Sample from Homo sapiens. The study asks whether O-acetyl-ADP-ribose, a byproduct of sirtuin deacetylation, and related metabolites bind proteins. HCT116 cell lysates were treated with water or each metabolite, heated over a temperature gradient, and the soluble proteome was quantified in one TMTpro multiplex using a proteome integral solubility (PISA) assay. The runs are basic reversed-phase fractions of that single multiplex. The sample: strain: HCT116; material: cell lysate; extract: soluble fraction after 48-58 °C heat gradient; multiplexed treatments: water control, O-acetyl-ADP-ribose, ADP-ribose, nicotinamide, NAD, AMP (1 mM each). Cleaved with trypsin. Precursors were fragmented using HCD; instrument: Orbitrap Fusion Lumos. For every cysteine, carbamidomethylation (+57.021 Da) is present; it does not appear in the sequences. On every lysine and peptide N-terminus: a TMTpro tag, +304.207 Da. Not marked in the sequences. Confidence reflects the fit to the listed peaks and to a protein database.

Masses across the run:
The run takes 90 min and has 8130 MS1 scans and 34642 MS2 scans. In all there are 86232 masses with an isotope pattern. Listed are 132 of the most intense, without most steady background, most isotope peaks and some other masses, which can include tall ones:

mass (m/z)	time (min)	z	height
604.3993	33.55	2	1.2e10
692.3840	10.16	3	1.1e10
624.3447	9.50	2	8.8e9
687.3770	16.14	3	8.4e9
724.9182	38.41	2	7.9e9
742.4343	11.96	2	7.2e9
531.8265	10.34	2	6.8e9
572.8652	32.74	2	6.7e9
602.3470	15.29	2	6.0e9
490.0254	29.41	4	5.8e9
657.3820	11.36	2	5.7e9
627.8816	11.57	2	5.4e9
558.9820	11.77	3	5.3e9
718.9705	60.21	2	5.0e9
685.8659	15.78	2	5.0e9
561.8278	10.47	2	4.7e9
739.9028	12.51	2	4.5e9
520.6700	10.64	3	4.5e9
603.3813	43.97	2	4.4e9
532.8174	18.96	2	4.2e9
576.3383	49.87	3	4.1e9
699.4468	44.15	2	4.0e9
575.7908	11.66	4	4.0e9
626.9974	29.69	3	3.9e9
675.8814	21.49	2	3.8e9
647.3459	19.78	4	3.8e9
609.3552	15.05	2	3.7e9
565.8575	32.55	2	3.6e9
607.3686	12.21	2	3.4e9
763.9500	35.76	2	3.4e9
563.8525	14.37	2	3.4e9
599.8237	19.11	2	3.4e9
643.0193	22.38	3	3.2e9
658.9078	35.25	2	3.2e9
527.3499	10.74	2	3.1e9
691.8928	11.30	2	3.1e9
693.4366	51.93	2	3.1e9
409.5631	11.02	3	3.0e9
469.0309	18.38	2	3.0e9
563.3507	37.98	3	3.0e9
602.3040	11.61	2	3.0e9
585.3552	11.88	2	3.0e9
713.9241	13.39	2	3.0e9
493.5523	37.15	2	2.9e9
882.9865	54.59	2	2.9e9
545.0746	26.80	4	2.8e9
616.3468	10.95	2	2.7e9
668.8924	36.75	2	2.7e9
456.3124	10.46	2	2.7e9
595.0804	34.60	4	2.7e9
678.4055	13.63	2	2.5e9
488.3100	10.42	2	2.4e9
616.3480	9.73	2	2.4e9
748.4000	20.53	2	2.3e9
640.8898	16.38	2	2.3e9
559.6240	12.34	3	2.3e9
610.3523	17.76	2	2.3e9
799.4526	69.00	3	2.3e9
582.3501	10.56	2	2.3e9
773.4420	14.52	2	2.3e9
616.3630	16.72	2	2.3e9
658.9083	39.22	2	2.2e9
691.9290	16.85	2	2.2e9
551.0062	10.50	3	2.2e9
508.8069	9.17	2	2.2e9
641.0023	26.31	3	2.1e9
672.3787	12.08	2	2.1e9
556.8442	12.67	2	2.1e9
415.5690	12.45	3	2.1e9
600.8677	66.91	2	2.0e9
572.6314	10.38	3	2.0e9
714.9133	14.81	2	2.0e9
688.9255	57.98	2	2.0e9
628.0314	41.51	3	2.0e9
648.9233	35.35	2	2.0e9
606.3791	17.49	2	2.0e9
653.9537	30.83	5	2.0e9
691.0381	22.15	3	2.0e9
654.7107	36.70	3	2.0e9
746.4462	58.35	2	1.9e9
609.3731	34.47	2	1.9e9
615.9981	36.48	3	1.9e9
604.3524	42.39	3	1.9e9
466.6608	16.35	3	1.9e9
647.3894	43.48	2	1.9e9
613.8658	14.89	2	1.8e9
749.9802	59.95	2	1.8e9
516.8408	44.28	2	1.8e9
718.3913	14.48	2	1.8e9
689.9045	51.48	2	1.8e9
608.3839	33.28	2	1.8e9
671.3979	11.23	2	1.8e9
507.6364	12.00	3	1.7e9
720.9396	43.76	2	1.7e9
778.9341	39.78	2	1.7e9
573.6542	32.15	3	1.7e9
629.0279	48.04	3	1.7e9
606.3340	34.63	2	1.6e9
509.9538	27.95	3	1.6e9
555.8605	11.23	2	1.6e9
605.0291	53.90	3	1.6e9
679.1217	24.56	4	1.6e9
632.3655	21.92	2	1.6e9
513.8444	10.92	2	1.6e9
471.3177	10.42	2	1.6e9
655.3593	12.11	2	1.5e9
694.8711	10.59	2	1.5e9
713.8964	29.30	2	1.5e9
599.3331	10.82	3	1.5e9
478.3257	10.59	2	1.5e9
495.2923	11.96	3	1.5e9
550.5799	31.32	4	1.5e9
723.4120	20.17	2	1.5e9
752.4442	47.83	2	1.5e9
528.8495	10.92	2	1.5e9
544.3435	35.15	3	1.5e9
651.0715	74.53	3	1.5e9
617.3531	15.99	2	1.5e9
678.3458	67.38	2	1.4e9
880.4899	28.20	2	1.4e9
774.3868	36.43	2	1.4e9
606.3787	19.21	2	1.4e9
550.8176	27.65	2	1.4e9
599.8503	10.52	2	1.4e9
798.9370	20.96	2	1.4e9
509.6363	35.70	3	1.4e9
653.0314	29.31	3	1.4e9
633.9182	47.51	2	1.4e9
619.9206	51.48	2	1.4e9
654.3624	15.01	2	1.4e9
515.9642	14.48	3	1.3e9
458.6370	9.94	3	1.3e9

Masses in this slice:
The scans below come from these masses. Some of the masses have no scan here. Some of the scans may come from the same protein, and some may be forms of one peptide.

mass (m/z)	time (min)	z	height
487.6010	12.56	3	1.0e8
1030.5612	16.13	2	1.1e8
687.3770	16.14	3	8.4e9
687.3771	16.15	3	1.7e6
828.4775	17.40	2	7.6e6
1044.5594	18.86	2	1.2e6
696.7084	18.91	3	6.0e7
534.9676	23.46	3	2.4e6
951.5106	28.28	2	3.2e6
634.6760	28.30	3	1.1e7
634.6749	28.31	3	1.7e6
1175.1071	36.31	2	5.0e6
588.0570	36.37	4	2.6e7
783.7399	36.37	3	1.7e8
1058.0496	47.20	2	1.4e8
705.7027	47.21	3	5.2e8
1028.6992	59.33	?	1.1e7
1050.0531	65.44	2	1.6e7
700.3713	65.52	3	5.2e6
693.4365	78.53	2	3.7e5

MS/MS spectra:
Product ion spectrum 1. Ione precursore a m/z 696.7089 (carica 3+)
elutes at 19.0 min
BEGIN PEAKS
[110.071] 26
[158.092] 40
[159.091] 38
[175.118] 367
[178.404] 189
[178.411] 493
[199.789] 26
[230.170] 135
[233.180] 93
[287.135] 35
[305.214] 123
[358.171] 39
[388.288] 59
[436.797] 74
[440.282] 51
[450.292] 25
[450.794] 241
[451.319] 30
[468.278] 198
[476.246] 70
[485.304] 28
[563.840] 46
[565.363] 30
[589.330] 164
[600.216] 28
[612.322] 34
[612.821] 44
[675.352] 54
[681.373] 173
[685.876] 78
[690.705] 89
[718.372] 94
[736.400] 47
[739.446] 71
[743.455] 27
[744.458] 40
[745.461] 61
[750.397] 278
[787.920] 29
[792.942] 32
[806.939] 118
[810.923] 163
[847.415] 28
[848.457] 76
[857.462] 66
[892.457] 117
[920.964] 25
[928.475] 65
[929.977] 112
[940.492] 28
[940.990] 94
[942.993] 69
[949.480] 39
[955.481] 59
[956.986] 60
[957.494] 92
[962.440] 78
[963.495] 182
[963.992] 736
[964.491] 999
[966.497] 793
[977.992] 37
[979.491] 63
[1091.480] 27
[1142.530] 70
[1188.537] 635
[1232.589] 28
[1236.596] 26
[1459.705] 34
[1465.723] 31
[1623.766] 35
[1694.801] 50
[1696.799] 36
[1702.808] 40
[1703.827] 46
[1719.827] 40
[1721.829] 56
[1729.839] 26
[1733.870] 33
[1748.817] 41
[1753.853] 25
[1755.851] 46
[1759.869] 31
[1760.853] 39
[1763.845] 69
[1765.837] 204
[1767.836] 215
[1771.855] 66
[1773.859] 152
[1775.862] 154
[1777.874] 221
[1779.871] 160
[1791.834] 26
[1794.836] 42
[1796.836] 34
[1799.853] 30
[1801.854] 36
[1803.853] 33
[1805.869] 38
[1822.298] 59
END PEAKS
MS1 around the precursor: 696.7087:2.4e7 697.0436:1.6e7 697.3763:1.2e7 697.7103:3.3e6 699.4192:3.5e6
Rank 1: YKPES(fo)EELTAER
Estimated probability: 90%
Other candidates: none close
Protein: Protein disulfide-isomerase (P4HB, P07237)
Assignments: 158.092 y1-NH3; 175.118 y1; 287.135 y2-NH3; 305.214 tag ion; 358.171 y3-NH3; 440.282 a1; 450.794 b2++; 468.278 b1; 476.246 y4; 563.840 b4++; 589.330 y5; 600.216 internal PES(fo)EE; 685.876 b6++; 690.705 prec-H2O+++; 718.372 y6; 750.397 b7++; 806.939 b8++; 810.923 y11++; 847.415 y7; 848.457 b9-H2O++; 857.462 b9++; 957.494 b11++; 962.440 y8; 1091.480 y9; 1188.537 y10

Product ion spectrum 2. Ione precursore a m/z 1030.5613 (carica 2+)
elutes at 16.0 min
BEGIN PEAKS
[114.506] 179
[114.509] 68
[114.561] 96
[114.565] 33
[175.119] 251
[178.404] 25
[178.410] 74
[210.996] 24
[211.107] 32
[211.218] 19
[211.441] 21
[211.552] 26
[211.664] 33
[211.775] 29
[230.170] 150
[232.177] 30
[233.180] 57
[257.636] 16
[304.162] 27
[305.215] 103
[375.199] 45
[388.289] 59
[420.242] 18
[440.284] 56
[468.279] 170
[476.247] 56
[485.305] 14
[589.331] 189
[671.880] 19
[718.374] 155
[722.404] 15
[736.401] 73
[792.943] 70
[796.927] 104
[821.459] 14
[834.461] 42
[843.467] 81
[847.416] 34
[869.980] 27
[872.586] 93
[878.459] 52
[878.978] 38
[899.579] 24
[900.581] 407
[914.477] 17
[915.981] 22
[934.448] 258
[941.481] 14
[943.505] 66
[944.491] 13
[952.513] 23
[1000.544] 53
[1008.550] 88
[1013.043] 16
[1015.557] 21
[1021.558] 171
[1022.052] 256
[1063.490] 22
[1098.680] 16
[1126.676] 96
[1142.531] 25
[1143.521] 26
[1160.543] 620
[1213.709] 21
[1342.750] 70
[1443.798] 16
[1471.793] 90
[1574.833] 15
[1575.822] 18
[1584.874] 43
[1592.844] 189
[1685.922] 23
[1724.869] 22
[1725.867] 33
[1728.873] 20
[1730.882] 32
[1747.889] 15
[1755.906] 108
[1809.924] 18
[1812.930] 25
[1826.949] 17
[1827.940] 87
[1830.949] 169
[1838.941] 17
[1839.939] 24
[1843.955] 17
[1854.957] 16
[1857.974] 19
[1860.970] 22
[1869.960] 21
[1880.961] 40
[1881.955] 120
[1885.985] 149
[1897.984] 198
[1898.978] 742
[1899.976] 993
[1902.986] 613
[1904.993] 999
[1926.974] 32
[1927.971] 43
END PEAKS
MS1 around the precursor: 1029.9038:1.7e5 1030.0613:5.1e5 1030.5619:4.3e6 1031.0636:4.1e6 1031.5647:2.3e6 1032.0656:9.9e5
Against scan 1, this peptide measures about 28.00 Da lighter. Shared peaks include that scan's b1, y1, y4, y5, y6 and y7. Shifted by that mass, divided by the ion's charge: that scan's b6++ to 671.880, b7++ to 736.401, b8++ to 792.943, b9++ to 843.467, b11++ to 943.505.
Rank 1: YKPESEELTAER
Estimated probability: 99%
Other candidates: none close
Protein: Protein disulfide-isomerase (P4HB, P07237)
Assignments: 175.119 y1; 304.162 y2; 305.215 tag ion; 375.199 y3; 440.284 a1; 468.279 b1; 476.247 y4; 589.331 y5; 671.880 b6++; 718.374 y6; 736.401 b7++; 792.943 b8++; 796.927 y11++; 834.461 b9-H2O++; 843.467 b9++; 847.416 y7; 869.980 b10-H2O++; 872.586 a2; 878.978 b10++; 900.581 b2; 934.448 y8; 943.505 b11++; 1021.558 prec-H2O++; 1022.052 prec-NH3++; 1063.490 y9; 1098.680 a4; 1126.676 b4; 1142.531 y10-H2O; 1143.521 y10-NH3; 1160.543 y10; 1213.709 b5; 1342.750 b6; 1443.798 a7; 1471.793 b7; 1574.833 y11-H2O; 1575.822 y11-NH3; 1584.874 b8; 1592.844 y11; 1685.922 b9

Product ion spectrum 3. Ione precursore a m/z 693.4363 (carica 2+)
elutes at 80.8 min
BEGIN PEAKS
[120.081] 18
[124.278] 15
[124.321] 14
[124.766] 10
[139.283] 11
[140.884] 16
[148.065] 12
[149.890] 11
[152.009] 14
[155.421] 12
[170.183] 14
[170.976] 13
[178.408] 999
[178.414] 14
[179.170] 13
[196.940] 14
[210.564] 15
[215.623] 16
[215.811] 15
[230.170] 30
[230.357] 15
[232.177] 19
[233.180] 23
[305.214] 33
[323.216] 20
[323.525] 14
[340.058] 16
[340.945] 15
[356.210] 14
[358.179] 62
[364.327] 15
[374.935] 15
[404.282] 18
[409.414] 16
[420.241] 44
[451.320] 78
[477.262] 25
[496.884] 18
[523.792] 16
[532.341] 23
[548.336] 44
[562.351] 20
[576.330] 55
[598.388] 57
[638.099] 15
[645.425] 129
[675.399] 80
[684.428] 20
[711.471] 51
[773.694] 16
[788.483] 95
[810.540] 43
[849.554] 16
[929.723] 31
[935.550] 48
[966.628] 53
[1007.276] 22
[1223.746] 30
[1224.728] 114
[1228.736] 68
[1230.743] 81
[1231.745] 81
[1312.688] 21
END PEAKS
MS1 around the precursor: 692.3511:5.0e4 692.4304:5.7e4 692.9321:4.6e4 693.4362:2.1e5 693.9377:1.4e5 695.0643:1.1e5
Rank 1: DGVVLFK
Estimated probability: 99%
Other candidates: none close
Protein: Protein disulfide-isomerase (P4HB, P07237)
Assignments: 120.081 imm. F; 305.214 tag ion; 420.241 b1; 451.320 y1; 477.262 b2; 548.336 a3; 576.330 b3; 598.388 y2; 675.399 b4; 684.428 prec-H2O++; 711.471 y3; 788.483 b5; 810.540 y4; 935.550 b6; 966.628 y6

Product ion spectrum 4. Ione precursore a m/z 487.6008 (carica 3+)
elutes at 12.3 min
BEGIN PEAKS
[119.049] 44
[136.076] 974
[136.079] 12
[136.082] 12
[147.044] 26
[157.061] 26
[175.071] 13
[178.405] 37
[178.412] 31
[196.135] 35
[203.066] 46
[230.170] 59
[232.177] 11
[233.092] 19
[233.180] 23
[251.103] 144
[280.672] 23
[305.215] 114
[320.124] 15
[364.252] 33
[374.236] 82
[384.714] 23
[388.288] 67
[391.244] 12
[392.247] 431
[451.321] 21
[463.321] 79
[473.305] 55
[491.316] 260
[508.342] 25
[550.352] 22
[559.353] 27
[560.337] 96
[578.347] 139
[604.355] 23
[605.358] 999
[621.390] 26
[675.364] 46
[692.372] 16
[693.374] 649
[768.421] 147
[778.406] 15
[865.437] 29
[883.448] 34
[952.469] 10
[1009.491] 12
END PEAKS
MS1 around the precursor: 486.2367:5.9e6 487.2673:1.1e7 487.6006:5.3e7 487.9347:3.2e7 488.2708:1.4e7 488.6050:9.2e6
Rank 1: SVSDYD(-h2o)GK
Estimated probability: 90%
Other candidates: none close
Protein: Protein disulfide-isomerase (P4HB, P07237)
Assignments: 136.076 imm. Y; 175.071 internal SD-CO; 203.066 internal SD; 305.215 tag ion; 364.252 a1; 384.714 y4++; 392.247 b1; 451.321 y1; 463.321 a2; 473.305 b2-H2O; 491.316 b2; 508.342 y2; 550.352 a3; 560.337 b3-H2O; 578.347 b3; 605.358 y3; 675.364 b4-H2O; 693.374 b4; 768.421 y4; 865.437 y5-H2O; 883.448 y5; 952.469 y6-H2O

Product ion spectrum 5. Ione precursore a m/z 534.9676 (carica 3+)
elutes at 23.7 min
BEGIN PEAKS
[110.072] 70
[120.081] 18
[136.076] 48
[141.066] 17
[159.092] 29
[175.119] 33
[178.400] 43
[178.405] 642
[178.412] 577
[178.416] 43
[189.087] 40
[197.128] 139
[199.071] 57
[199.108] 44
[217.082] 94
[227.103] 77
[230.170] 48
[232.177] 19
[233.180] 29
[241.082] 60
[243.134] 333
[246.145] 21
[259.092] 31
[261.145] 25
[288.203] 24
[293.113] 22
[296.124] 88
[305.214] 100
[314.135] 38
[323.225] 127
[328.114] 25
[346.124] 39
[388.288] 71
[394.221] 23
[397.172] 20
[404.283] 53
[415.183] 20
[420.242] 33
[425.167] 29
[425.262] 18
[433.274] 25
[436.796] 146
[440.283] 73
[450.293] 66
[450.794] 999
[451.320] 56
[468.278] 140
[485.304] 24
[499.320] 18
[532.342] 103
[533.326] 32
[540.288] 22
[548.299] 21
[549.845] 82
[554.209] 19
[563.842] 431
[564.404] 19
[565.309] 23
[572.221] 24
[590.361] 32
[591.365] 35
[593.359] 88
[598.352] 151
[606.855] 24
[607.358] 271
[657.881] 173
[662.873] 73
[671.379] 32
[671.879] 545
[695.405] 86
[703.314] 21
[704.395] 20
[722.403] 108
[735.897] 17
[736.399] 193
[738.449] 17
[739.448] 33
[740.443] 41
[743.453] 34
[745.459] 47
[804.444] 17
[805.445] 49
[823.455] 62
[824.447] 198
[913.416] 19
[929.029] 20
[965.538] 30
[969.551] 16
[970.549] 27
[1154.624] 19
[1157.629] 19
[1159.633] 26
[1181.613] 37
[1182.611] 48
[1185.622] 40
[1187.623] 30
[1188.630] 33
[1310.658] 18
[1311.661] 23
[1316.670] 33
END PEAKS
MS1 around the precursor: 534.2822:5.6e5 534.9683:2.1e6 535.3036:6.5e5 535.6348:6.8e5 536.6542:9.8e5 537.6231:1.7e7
Relative to scan 2, this peptide measures about 457.23 Da lighter. Shared peaks include that scan's b1, b6++ and b7++. Shifted by that mass: scan 2's y6 to 261.145 (y2 here), y10 to 703.314 (y6 here).
Rank 1: YKPESEEL
Estimated probability: 99%
Other candidates: none close
Protein: Protein disulfide-isomerase (P4HB, P07237)
Assignments: 136.076 imm. Y; 243.134 y2-H2O; 261.145 y2; 296.124 internal PES-H2O; 305.214 tag ion; 314.135 internal PES; 328.114 internal ESE-H2O; 346.124 internal ESE; 440.283 a1; 450.794 b2++; 468.278 b1; 499.320 b3++; 563.842 b4++; 572.221 internal PESEE; 598.352 b5-H2O++; 607.358 b5++; 662.873 b6-H2O++; 671.879 b6++; 703.314 y6; 736.399 b7++

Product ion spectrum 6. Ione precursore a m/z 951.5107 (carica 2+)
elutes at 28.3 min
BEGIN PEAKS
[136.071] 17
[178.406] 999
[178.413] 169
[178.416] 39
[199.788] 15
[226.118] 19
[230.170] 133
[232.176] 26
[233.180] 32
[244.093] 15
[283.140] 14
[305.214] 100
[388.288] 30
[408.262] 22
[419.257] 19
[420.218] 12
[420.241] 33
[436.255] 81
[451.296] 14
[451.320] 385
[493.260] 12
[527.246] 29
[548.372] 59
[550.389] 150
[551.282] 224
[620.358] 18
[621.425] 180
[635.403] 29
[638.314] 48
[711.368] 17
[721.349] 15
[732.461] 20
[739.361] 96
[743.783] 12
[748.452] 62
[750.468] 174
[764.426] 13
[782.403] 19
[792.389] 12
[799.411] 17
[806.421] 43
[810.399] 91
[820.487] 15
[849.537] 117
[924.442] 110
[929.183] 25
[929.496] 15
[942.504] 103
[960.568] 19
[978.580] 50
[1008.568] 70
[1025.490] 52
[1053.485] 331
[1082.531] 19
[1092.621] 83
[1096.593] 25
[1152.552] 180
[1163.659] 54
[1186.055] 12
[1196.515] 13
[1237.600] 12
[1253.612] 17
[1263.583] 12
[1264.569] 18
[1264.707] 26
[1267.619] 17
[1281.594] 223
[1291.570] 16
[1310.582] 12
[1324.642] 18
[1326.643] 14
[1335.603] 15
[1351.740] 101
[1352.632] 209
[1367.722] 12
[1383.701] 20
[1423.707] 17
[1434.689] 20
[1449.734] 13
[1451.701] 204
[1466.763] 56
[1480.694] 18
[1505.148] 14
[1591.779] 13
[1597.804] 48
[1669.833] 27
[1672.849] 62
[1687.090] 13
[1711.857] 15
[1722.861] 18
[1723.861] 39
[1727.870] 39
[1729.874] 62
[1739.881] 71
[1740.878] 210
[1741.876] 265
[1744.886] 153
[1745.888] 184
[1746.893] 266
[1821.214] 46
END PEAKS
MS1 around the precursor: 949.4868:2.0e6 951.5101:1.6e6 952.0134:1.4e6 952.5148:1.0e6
Rank 1: MDSTANEVEAVK
Estimated probability: 99%
Other candidates: none close
Protein: Protein disulfide-isomerase (P4HB, P07237)
Assignments: 244.093 internal NE; 305.214 tag ion; 408.262 a1; 436.255 b1; 451.320 y1; 550.389 y2; 551.282 b2; 621.425 y3; 638.314 b3; 711.368 a4; 721.349 b4-H2O; 732.461 y4-H2O; 739.361 b4; 750.468 y4; 782.403 a5; 792.389 b5-H2O; 810.399 b5; 849.537 y5; 924.442 b6; 942.504 prec-H2O++; 960.568 y6-H2O; 978.580 y6; 1025.490 a7; 1053.485 b7; 1092.621 y7; 1152.552 b8; 1163.659 y8; 1263.583 b9-H2O; 1264.569 b9-NH3; 1264.707 y9; 1281.594 b9; 1324.642 a10; 1335.603 b10-NH3; 1351.740 y10; 1352.632 b10; 1423.707 a11; 1449.734 y11-NH3; 1451.701 b11; 1466.763 y11

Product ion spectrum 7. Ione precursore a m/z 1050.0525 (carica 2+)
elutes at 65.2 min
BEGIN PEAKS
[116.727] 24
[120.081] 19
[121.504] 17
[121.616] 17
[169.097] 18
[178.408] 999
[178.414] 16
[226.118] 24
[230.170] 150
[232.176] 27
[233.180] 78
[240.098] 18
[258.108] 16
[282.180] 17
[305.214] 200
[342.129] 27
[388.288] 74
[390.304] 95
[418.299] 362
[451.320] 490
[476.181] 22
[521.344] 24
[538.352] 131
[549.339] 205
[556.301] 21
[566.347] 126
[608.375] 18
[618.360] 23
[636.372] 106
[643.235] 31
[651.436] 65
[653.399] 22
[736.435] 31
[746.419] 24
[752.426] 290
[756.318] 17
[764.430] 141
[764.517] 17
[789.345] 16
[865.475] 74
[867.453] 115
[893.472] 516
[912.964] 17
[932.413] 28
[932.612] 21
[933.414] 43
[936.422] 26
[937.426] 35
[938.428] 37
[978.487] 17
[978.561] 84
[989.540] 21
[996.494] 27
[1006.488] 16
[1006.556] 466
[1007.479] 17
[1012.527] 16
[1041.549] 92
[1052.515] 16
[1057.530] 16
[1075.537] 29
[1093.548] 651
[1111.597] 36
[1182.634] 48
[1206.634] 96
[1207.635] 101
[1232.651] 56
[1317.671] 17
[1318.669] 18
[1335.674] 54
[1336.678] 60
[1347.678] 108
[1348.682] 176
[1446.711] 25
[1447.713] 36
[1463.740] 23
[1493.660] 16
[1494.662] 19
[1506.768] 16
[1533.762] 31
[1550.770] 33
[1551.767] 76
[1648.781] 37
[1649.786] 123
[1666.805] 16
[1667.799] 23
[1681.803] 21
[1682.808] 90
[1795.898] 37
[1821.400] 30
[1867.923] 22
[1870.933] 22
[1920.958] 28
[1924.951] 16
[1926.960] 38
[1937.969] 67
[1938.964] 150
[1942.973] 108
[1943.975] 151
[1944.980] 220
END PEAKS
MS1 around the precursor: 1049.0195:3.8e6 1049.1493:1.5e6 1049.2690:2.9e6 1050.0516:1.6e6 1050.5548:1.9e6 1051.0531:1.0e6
Rank 1: LMSQELPEDWDK
Estimated probability: 99%
Other candidates: none close
Protein: Protein disulfide-isomerase (P4HB, P07237)
Assignments: 240.098 internal QE-H2O; 258.108 internal QE; 305.214 tag ion; 342.129 internal PED; 390.304 a1; 418.299 b1; 451.320 y1; 476.181 internal MSQE; 521.344 a2; 549.339 b2; 566.347 y2; 608.375 a3; 618.360 b3-H2O; 636.372 b3; 643.235 internal PEDWD; 736.435 a4; 746.419 b4-H2O; 752.426 y3; 764.430 b4; 865.475 a5; 867.453 y4; 893.472 b5; 978.487 y5-H2O; 978.561 a6; 996.494 y5; 1006.556 b6; 1075.537 y6-H2O; 1093.548 y6; 1206.634 y7; 1207.635 y7 M+1; 1232.651 b8; 1317.671 y8-H2O; 1318.669 y8-H2O M+1; 1335.674 y8; 1336.678 y8 M+1; 1347.678 b9; 1348.682 b9 M+1; 1446.711 y9-NH3; 1447.713 y9-NH3 M+1; 1463.740 y9; 1533.762 b10; 1550.770 y10; 1648.781 b11; 1681.803 y11

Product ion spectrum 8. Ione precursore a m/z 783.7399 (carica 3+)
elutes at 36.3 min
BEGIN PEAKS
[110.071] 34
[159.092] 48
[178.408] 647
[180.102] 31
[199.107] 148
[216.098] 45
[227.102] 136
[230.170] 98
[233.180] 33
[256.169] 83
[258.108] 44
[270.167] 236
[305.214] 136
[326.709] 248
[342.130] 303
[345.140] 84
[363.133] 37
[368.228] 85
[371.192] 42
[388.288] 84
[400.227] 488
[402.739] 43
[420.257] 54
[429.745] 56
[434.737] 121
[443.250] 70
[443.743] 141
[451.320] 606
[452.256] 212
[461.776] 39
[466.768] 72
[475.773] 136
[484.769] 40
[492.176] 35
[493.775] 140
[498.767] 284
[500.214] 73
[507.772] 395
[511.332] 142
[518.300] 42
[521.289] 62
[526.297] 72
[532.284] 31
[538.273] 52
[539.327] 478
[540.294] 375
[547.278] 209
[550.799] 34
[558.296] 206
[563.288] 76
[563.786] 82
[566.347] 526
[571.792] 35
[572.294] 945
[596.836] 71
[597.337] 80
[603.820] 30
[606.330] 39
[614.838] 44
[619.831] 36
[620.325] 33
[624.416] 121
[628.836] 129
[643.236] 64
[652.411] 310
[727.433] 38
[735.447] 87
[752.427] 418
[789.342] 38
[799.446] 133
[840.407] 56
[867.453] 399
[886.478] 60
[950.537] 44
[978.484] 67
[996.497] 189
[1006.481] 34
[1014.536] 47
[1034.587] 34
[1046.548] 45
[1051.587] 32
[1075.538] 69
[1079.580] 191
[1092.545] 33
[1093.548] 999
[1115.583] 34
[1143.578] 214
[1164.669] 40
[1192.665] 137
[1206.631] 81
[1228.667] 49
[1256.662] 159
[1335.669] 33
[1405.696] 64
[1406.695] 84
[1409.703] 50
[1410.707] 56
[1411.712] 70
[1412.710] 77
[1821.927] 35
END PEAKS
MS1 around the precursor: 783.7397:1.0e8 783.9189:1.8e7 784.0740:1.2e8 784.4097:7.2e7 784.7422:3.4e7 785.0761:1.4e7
Compared with scan 7, this peptide measures about 250.11 Da heavier. The peaks in common include scan 7's y1, y2, y3, y4, y5, y6, y7 and y8. Shifted by that mass: scan 7's b2 to 799.446 (b4 here), b3 to 886.478 (b5 here), b4 to 1014.536 (b6 here), b5 to 1143.578 (b7 here), b6 to 1256.662 (b8 here).
Rank 1: PHLM(ox)SQELPEDWDK
Estimated probability: 99%
Other candidates: none close
Protein: Protein disulfide-isomerase (P4HB, P07237)
Assignments: 110.071 imm. H; 159.092 imm. W; 199.107 internal PE-CO; 216.098 internal SQ; 227.102 internal PE; 258.108 internal QE; 270.167 b2++; 305.214 tag ion; 326.709 b3++; 342.130 internal PED; 345.140 internal SQE; 363.133 internal M(ox)SQ; 371.192 internal QEL; 400.227 b4++; 434.737 b5-H2O++; 443.743 b5++; 451.320 y1; 492.176 internal M(ox)SQE; 498.767 b6-H2O++; 507.772 b6++; 511.332 a2; 538.273 y6-H2O++; 539.327 b2; 547.278 y6++; 563.288 b7-H2O++; 563.786 b7-H2O++ M+1; 566.347 y2; 572.294 b7++; 603.820 y7++; 619.831 b8-H2O++; 620.325 b8-NH3++; 624.416 a3; 628.836 b8++; 643.236 internal PEDWD; 652.411 b3; 735.447 b4-CH4SO; 752.427 y3; 799.446 b4; 840.407 y11-H2O++; 867.453 y4; 886.478 b5; 950.537 b6-CH4SO; 978.484 y5-H2O; 996.497 y5; 1014.536 b6; 1075.538 y6-H2O; 1079.580 b7-CH4SO; 1093.548 y6; 1115.583 a7; 1143.578 b7; 1192.665 b8-CH4SO; 1206.631 y7; 1228.667 a8; 1256.662 b8; 1335.669 y8

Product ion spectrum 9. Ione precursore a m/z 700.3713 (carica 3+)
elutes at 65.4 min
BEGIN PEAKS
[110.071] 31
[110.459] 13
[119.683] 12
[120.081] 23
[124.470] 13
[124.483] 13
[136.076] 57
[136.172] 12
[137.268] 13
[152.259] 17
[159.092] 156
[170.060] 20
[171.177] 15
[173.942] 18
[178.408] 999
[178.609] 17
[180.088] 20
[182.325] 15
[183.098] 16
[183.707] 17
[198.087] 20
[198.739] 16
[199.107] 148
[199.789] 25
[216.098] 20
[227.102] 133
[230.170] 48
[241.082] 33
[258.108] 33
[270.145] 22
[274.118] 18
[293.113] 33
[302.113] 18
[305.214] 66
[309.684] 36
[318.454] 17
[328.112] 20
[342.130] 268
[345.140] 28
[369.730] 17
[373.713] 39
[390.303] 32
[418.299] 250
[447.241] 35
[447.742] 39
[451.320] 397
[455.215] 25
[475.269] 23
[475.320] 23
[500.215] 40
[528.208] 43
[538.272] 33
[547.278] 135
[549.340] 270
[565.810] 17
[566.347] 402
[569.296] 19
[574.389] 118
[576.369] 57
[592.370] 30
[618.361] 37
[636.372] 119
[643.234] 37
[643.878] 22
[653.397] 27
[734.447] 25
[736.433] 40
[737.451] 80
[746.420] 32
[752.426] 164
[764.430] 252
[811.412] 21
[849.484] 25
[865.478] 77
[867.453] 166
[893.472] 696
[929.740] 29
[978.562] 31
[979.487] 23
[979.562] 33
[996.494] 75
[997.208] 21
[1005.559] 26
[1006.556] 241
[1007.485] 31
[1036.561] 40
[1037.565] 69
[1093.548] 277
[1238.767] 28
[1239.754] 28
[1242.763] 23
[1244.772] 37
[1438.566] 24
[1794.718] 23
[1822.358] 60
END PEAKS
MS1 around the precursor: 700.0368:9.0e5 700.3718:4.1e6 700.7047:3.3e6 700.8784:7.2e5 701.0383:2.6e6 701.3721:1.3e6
Same neutral mass as scan 7, at another charge and at about the same time. Recurring here: scan 7's b5, b6, y1, y2, y3, y4, y5 and y6.
Rank 1: LMSQELPEDWDK
Estimated probability: 99%
Other candidates: none close
Protein: Protein disulfide-isomerase (P4HB, P07237)
Assignments: 159.092 imm. W; 198.087 internal SQ-H2O; 199.107 internal PE-CO; 216.098 internal SQ; 227.102 internal PE; 258.108 internal QE; 274.118 internal DW-CO; 302.113 internal DW; 305.214 tag ion; 342.130 internal PED; 345.140 internal SQE; 390.303 a1; 418.299 b1; 451.320 y1; 455.215 internal LPED; 528.208 internal PEDW; 538.272 y6-H2O++; 547.278 y6++; 549.340 b2; 566.347 y2; 618.361 b3-H2O; 636.372 b3; 643.234 internal PEDWD; 736.433 a4; 746.420 b4-H2O; 752.426 y3; 764.430 b4; 865.478 a5; 867.453 y4; 893.472 b5; 978.562 a6; 979.562 a6 M+1; 996.494 y5; 1006.556 b6; 1093.548 y6

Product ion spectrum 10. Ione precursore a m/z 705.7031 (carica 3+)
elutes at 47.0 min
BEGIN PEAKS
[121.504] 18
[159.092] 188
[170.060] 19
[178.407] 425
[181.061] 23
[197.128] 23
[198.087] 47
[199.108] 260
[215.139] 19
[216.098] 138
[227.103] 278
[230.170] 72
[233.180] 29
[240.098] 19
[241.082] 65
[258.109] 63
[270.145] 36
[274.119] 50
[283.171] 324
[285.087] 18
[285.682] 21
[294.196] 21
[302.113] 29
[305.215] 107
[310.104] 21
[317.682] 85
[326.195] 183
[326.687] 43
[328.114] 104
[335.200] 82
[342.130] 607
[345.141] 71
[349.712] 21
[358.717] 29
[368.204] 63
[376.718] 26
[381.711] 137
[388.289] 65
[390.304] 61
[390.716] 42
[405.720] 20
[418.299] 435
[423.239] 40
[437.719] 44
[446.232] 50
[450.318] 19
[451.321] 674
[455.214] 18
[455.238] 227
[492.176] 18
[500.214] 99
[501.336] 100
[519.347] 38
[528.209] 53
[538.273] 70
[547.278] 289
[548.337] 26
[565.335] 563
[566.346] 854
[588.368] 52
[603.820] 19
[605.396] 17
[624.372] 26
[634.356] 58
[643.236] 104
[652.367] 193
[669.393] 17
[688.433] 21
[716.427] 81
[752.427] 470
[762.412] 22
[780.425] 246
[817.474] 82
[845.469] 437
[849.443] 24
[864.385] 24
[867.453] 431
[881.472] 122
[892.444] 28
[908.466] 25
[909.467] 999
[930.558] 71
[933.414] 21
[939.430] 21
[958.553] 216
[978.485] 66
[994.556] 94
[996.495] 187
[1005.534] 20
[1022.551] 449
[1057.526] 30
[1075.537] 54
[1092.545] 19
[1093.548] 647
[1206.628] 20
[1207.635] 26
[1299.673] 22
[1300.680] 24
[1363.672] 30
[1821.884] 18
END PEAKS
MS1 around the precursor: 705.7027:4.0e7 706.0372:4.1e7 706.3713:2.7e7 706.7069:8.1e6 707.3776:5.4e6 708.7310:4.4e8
Against scan 9, this peptide measures about 16.00 Da heavier. Recurring here: that scan's b1, y1, y2, y3, y4, y5, y6 and y6++. Shifted by that mass: that scan's b2 to 565.335, b3 to 652.367, b4 to 780.425, b5 to 909.467, b6 to 1022.551.
Rank 1: LM(ox)SQELPEDWDK
Estimated probability: 99%
Other candidates: none close
Protein: Protein disulfide-isomerase (P4HB, P07237)
Assignments: 159.092 imm. W; 198.087 internal SQ-H2O; 199.108 internal PE-CO; 216.098 internal SQ; 227.103 internal PE; 240.098 internal QE-H2O; 258.109 internal QE; 274.119 internal DW-CO; 302.113 internal DW; 305.215 tag ion; 342.130 internal PED; 345.141 internal SQE; 368.204 y3-NH3++; 376.718 y3++; 390.304 a1; 418.299 b1; 451.321 y1; 455.214 internal LPED; 492.176 internal M(ox)SQE; 501.336 b2-CH4SO; 528.209 internal PEDW; 538.273 y6-H2O++; 547.278 y6++; 548.337 y2-H2O; 565.335 b2; 566.346 y2; 588.368 b3-CH4SO; 603.820 y7++; 624.372 a3; 634.356 b3-H2O; 643.236 internal PEDWD; 652.367 b3; 716.427 b4-CH4SO; 752.427 y3; 762.412 b4-H2O; 780.425 b4; 845.469 b5-CH4SO; 849.443 y4-H2O; 867.453 y4; 881.472 a5; 892.444 b5-NH3; 909.467 b5; 958.553 b6-CH4SO; 978.485 y5-H2O; 994.556 a6; 996.495 y5; 1005.534 b6-NH3; 1022.551 b6; 1075.537 y6-H2O; 1093.548 y6; 1206.628 y7; 1207.635 y7 M+1; 1299.673 b9-CH4SO; 1300.680 b9-CH4SO M+1; 1363.672 b9

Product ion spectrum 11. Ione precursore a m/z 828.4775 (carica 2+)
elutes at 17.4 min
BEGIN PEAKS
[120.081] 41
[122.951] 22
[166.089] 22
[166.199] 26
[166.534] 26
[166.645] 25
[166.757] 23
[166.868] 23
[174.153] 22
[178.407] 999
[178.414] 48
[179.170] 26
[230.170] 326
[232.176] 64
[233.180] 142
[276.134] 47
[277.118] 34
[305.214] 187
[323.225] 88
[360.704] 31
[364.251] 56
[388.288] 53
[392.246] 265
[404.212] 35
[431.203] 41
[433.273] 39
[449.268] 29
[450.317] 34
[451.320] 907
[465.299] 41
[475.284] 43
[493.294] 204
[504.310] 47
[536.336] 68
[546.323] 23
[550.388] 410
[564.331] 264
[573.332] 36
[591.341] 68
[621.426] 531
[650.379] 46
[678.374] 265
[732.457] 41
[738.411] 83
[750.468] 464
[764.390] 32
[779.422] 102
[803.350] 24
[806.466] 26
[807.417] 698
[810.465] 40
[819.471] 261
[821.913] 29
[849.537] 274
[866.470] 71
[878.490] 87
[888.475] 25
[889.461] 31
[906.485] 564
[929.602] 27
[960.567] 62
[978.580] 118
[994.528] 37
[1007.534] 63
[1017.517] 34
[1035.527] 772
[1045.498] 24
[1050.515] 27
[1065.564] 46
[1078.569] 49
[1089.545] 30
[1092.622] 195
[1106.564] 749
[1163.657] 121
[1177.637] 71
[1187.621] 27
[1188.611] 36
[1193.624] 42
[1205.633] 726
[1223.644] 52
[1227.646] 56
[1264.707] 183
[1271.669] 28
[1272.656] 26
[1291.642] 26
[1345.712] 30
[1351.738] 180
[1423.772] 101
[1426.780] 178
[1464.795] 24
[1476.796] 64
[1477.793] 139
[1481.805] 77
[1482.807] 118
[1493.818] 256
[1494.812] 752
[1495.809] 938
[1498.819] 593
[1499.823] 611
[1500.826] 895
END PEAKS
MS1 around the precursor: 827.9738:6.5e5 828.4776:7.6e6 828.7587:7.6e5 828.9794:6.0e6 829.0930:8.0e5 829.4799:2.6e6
Against scan 6, this peptide measures about 246.07 Da lighter. Shared peaks include that scan's y2, y3, y4, y5, y6, y7, y8 and y9. Moved by the same mass: scan 6's b3 to 392.246 (b1 here), b4 to 493.294 (b2 here), b5 to 564.331 (b3 here), b6 to 678.374 (b4 here), b7 to 807.417 (b5 here).
Rank 1: STANEVEAVK
Estimated probability: 99%
Other candidates: none close
Protein: Protein disulfide-isomerase (P4HB, P07237)
Assignments: 305.214 tag ion; 364.251 a1; 392.246 b1; 451.320 y1; 465.299 a2; 475.284 b2-H2O; 493.294 b2; 536.336 a3; 546.323 b3-H2O; 550.388 y2; 564.331 b3; 573.332 y8-H2O++; 621.426 y3; 650.379 a4; 678.374 b4; 732.457 y4-H2O; 750.468 y4; 779.422 a5; 807.417 b5; 819.471 prec-H2O++; 849.537 y5; 878.490 a6; 888.475 b6-H2O; 889.461 b6-NH3; 906.485 b6; 960.567 y6-H2O; 978.580 y6; 1007.534 a7; 1017.517 b7-H2O; 1035.527 b7; 1078.569 a8; 1089.545 b8-NH3; 1092.622 y7; 1106.564 b8; 1163.657 y8; 1177.637 a9; 1187.621 b9-H2O; 1188.611 b9-NH3; 1205.633 b9; 1264.707 y9

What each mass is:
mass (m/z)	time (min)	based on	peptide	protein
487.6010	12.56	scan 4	SVSDYD(-h2o)GK	P4HB
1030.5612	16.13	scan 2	YKPESEELTAER	P4HB
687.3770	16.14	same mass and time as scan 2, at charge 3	YKPESEELTAER	P4HB
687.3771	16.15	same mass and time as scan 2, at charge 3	YKPESEELTAER	P4HB
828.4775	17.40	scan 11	STANEVEAVK	P4HB
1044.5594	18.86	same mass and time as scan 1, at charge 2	YKPES(fo)EELTAER	P4HB
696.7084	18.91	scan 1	YKPES(fo)EELTAER	P4HB
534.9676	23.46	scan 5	YKPESEEL	P4HB
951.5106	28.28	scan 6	MDSTANEVEAVK	P4HB
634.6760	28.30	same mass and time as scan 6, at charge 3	MDSTANEVEAVK	P4HB
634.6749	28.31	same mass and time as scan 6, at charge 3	MDSTANEVEAVK	P4HB
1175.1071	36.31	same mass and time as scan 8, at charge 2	PHLM(ox)SQELPEDWDK	P4HB
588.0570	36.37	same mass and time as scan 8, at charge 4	PHLM(ox)SQELPEDWDK	P4HB
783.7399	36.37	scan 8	PHLM(ox)SQELPEDWDK	P4HB
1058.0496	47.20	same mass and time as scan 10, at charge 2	LM(ox)SQELPEDWDK	P4HB
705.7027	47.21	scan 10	LM(ox)SQELPEDWDK	P4HB
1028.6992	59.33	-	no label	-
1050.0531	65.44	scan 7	LMSQELPEDWDK	P4HB
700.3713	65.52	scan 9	LMSQELPEDWDK	P4HB
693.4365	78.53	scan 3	DGVVLFK	P4HB

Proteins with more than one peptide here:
- Scans 1, 2, 3, 4, 5, 6, 7, 8, 9, 10 and 11: 8 peptides of Protein disulfide-isomerase (P4HB, P07237). These scans cover residues 201-207, 264-271, 327-338, 353-366 and 425-436 of its 508 residues.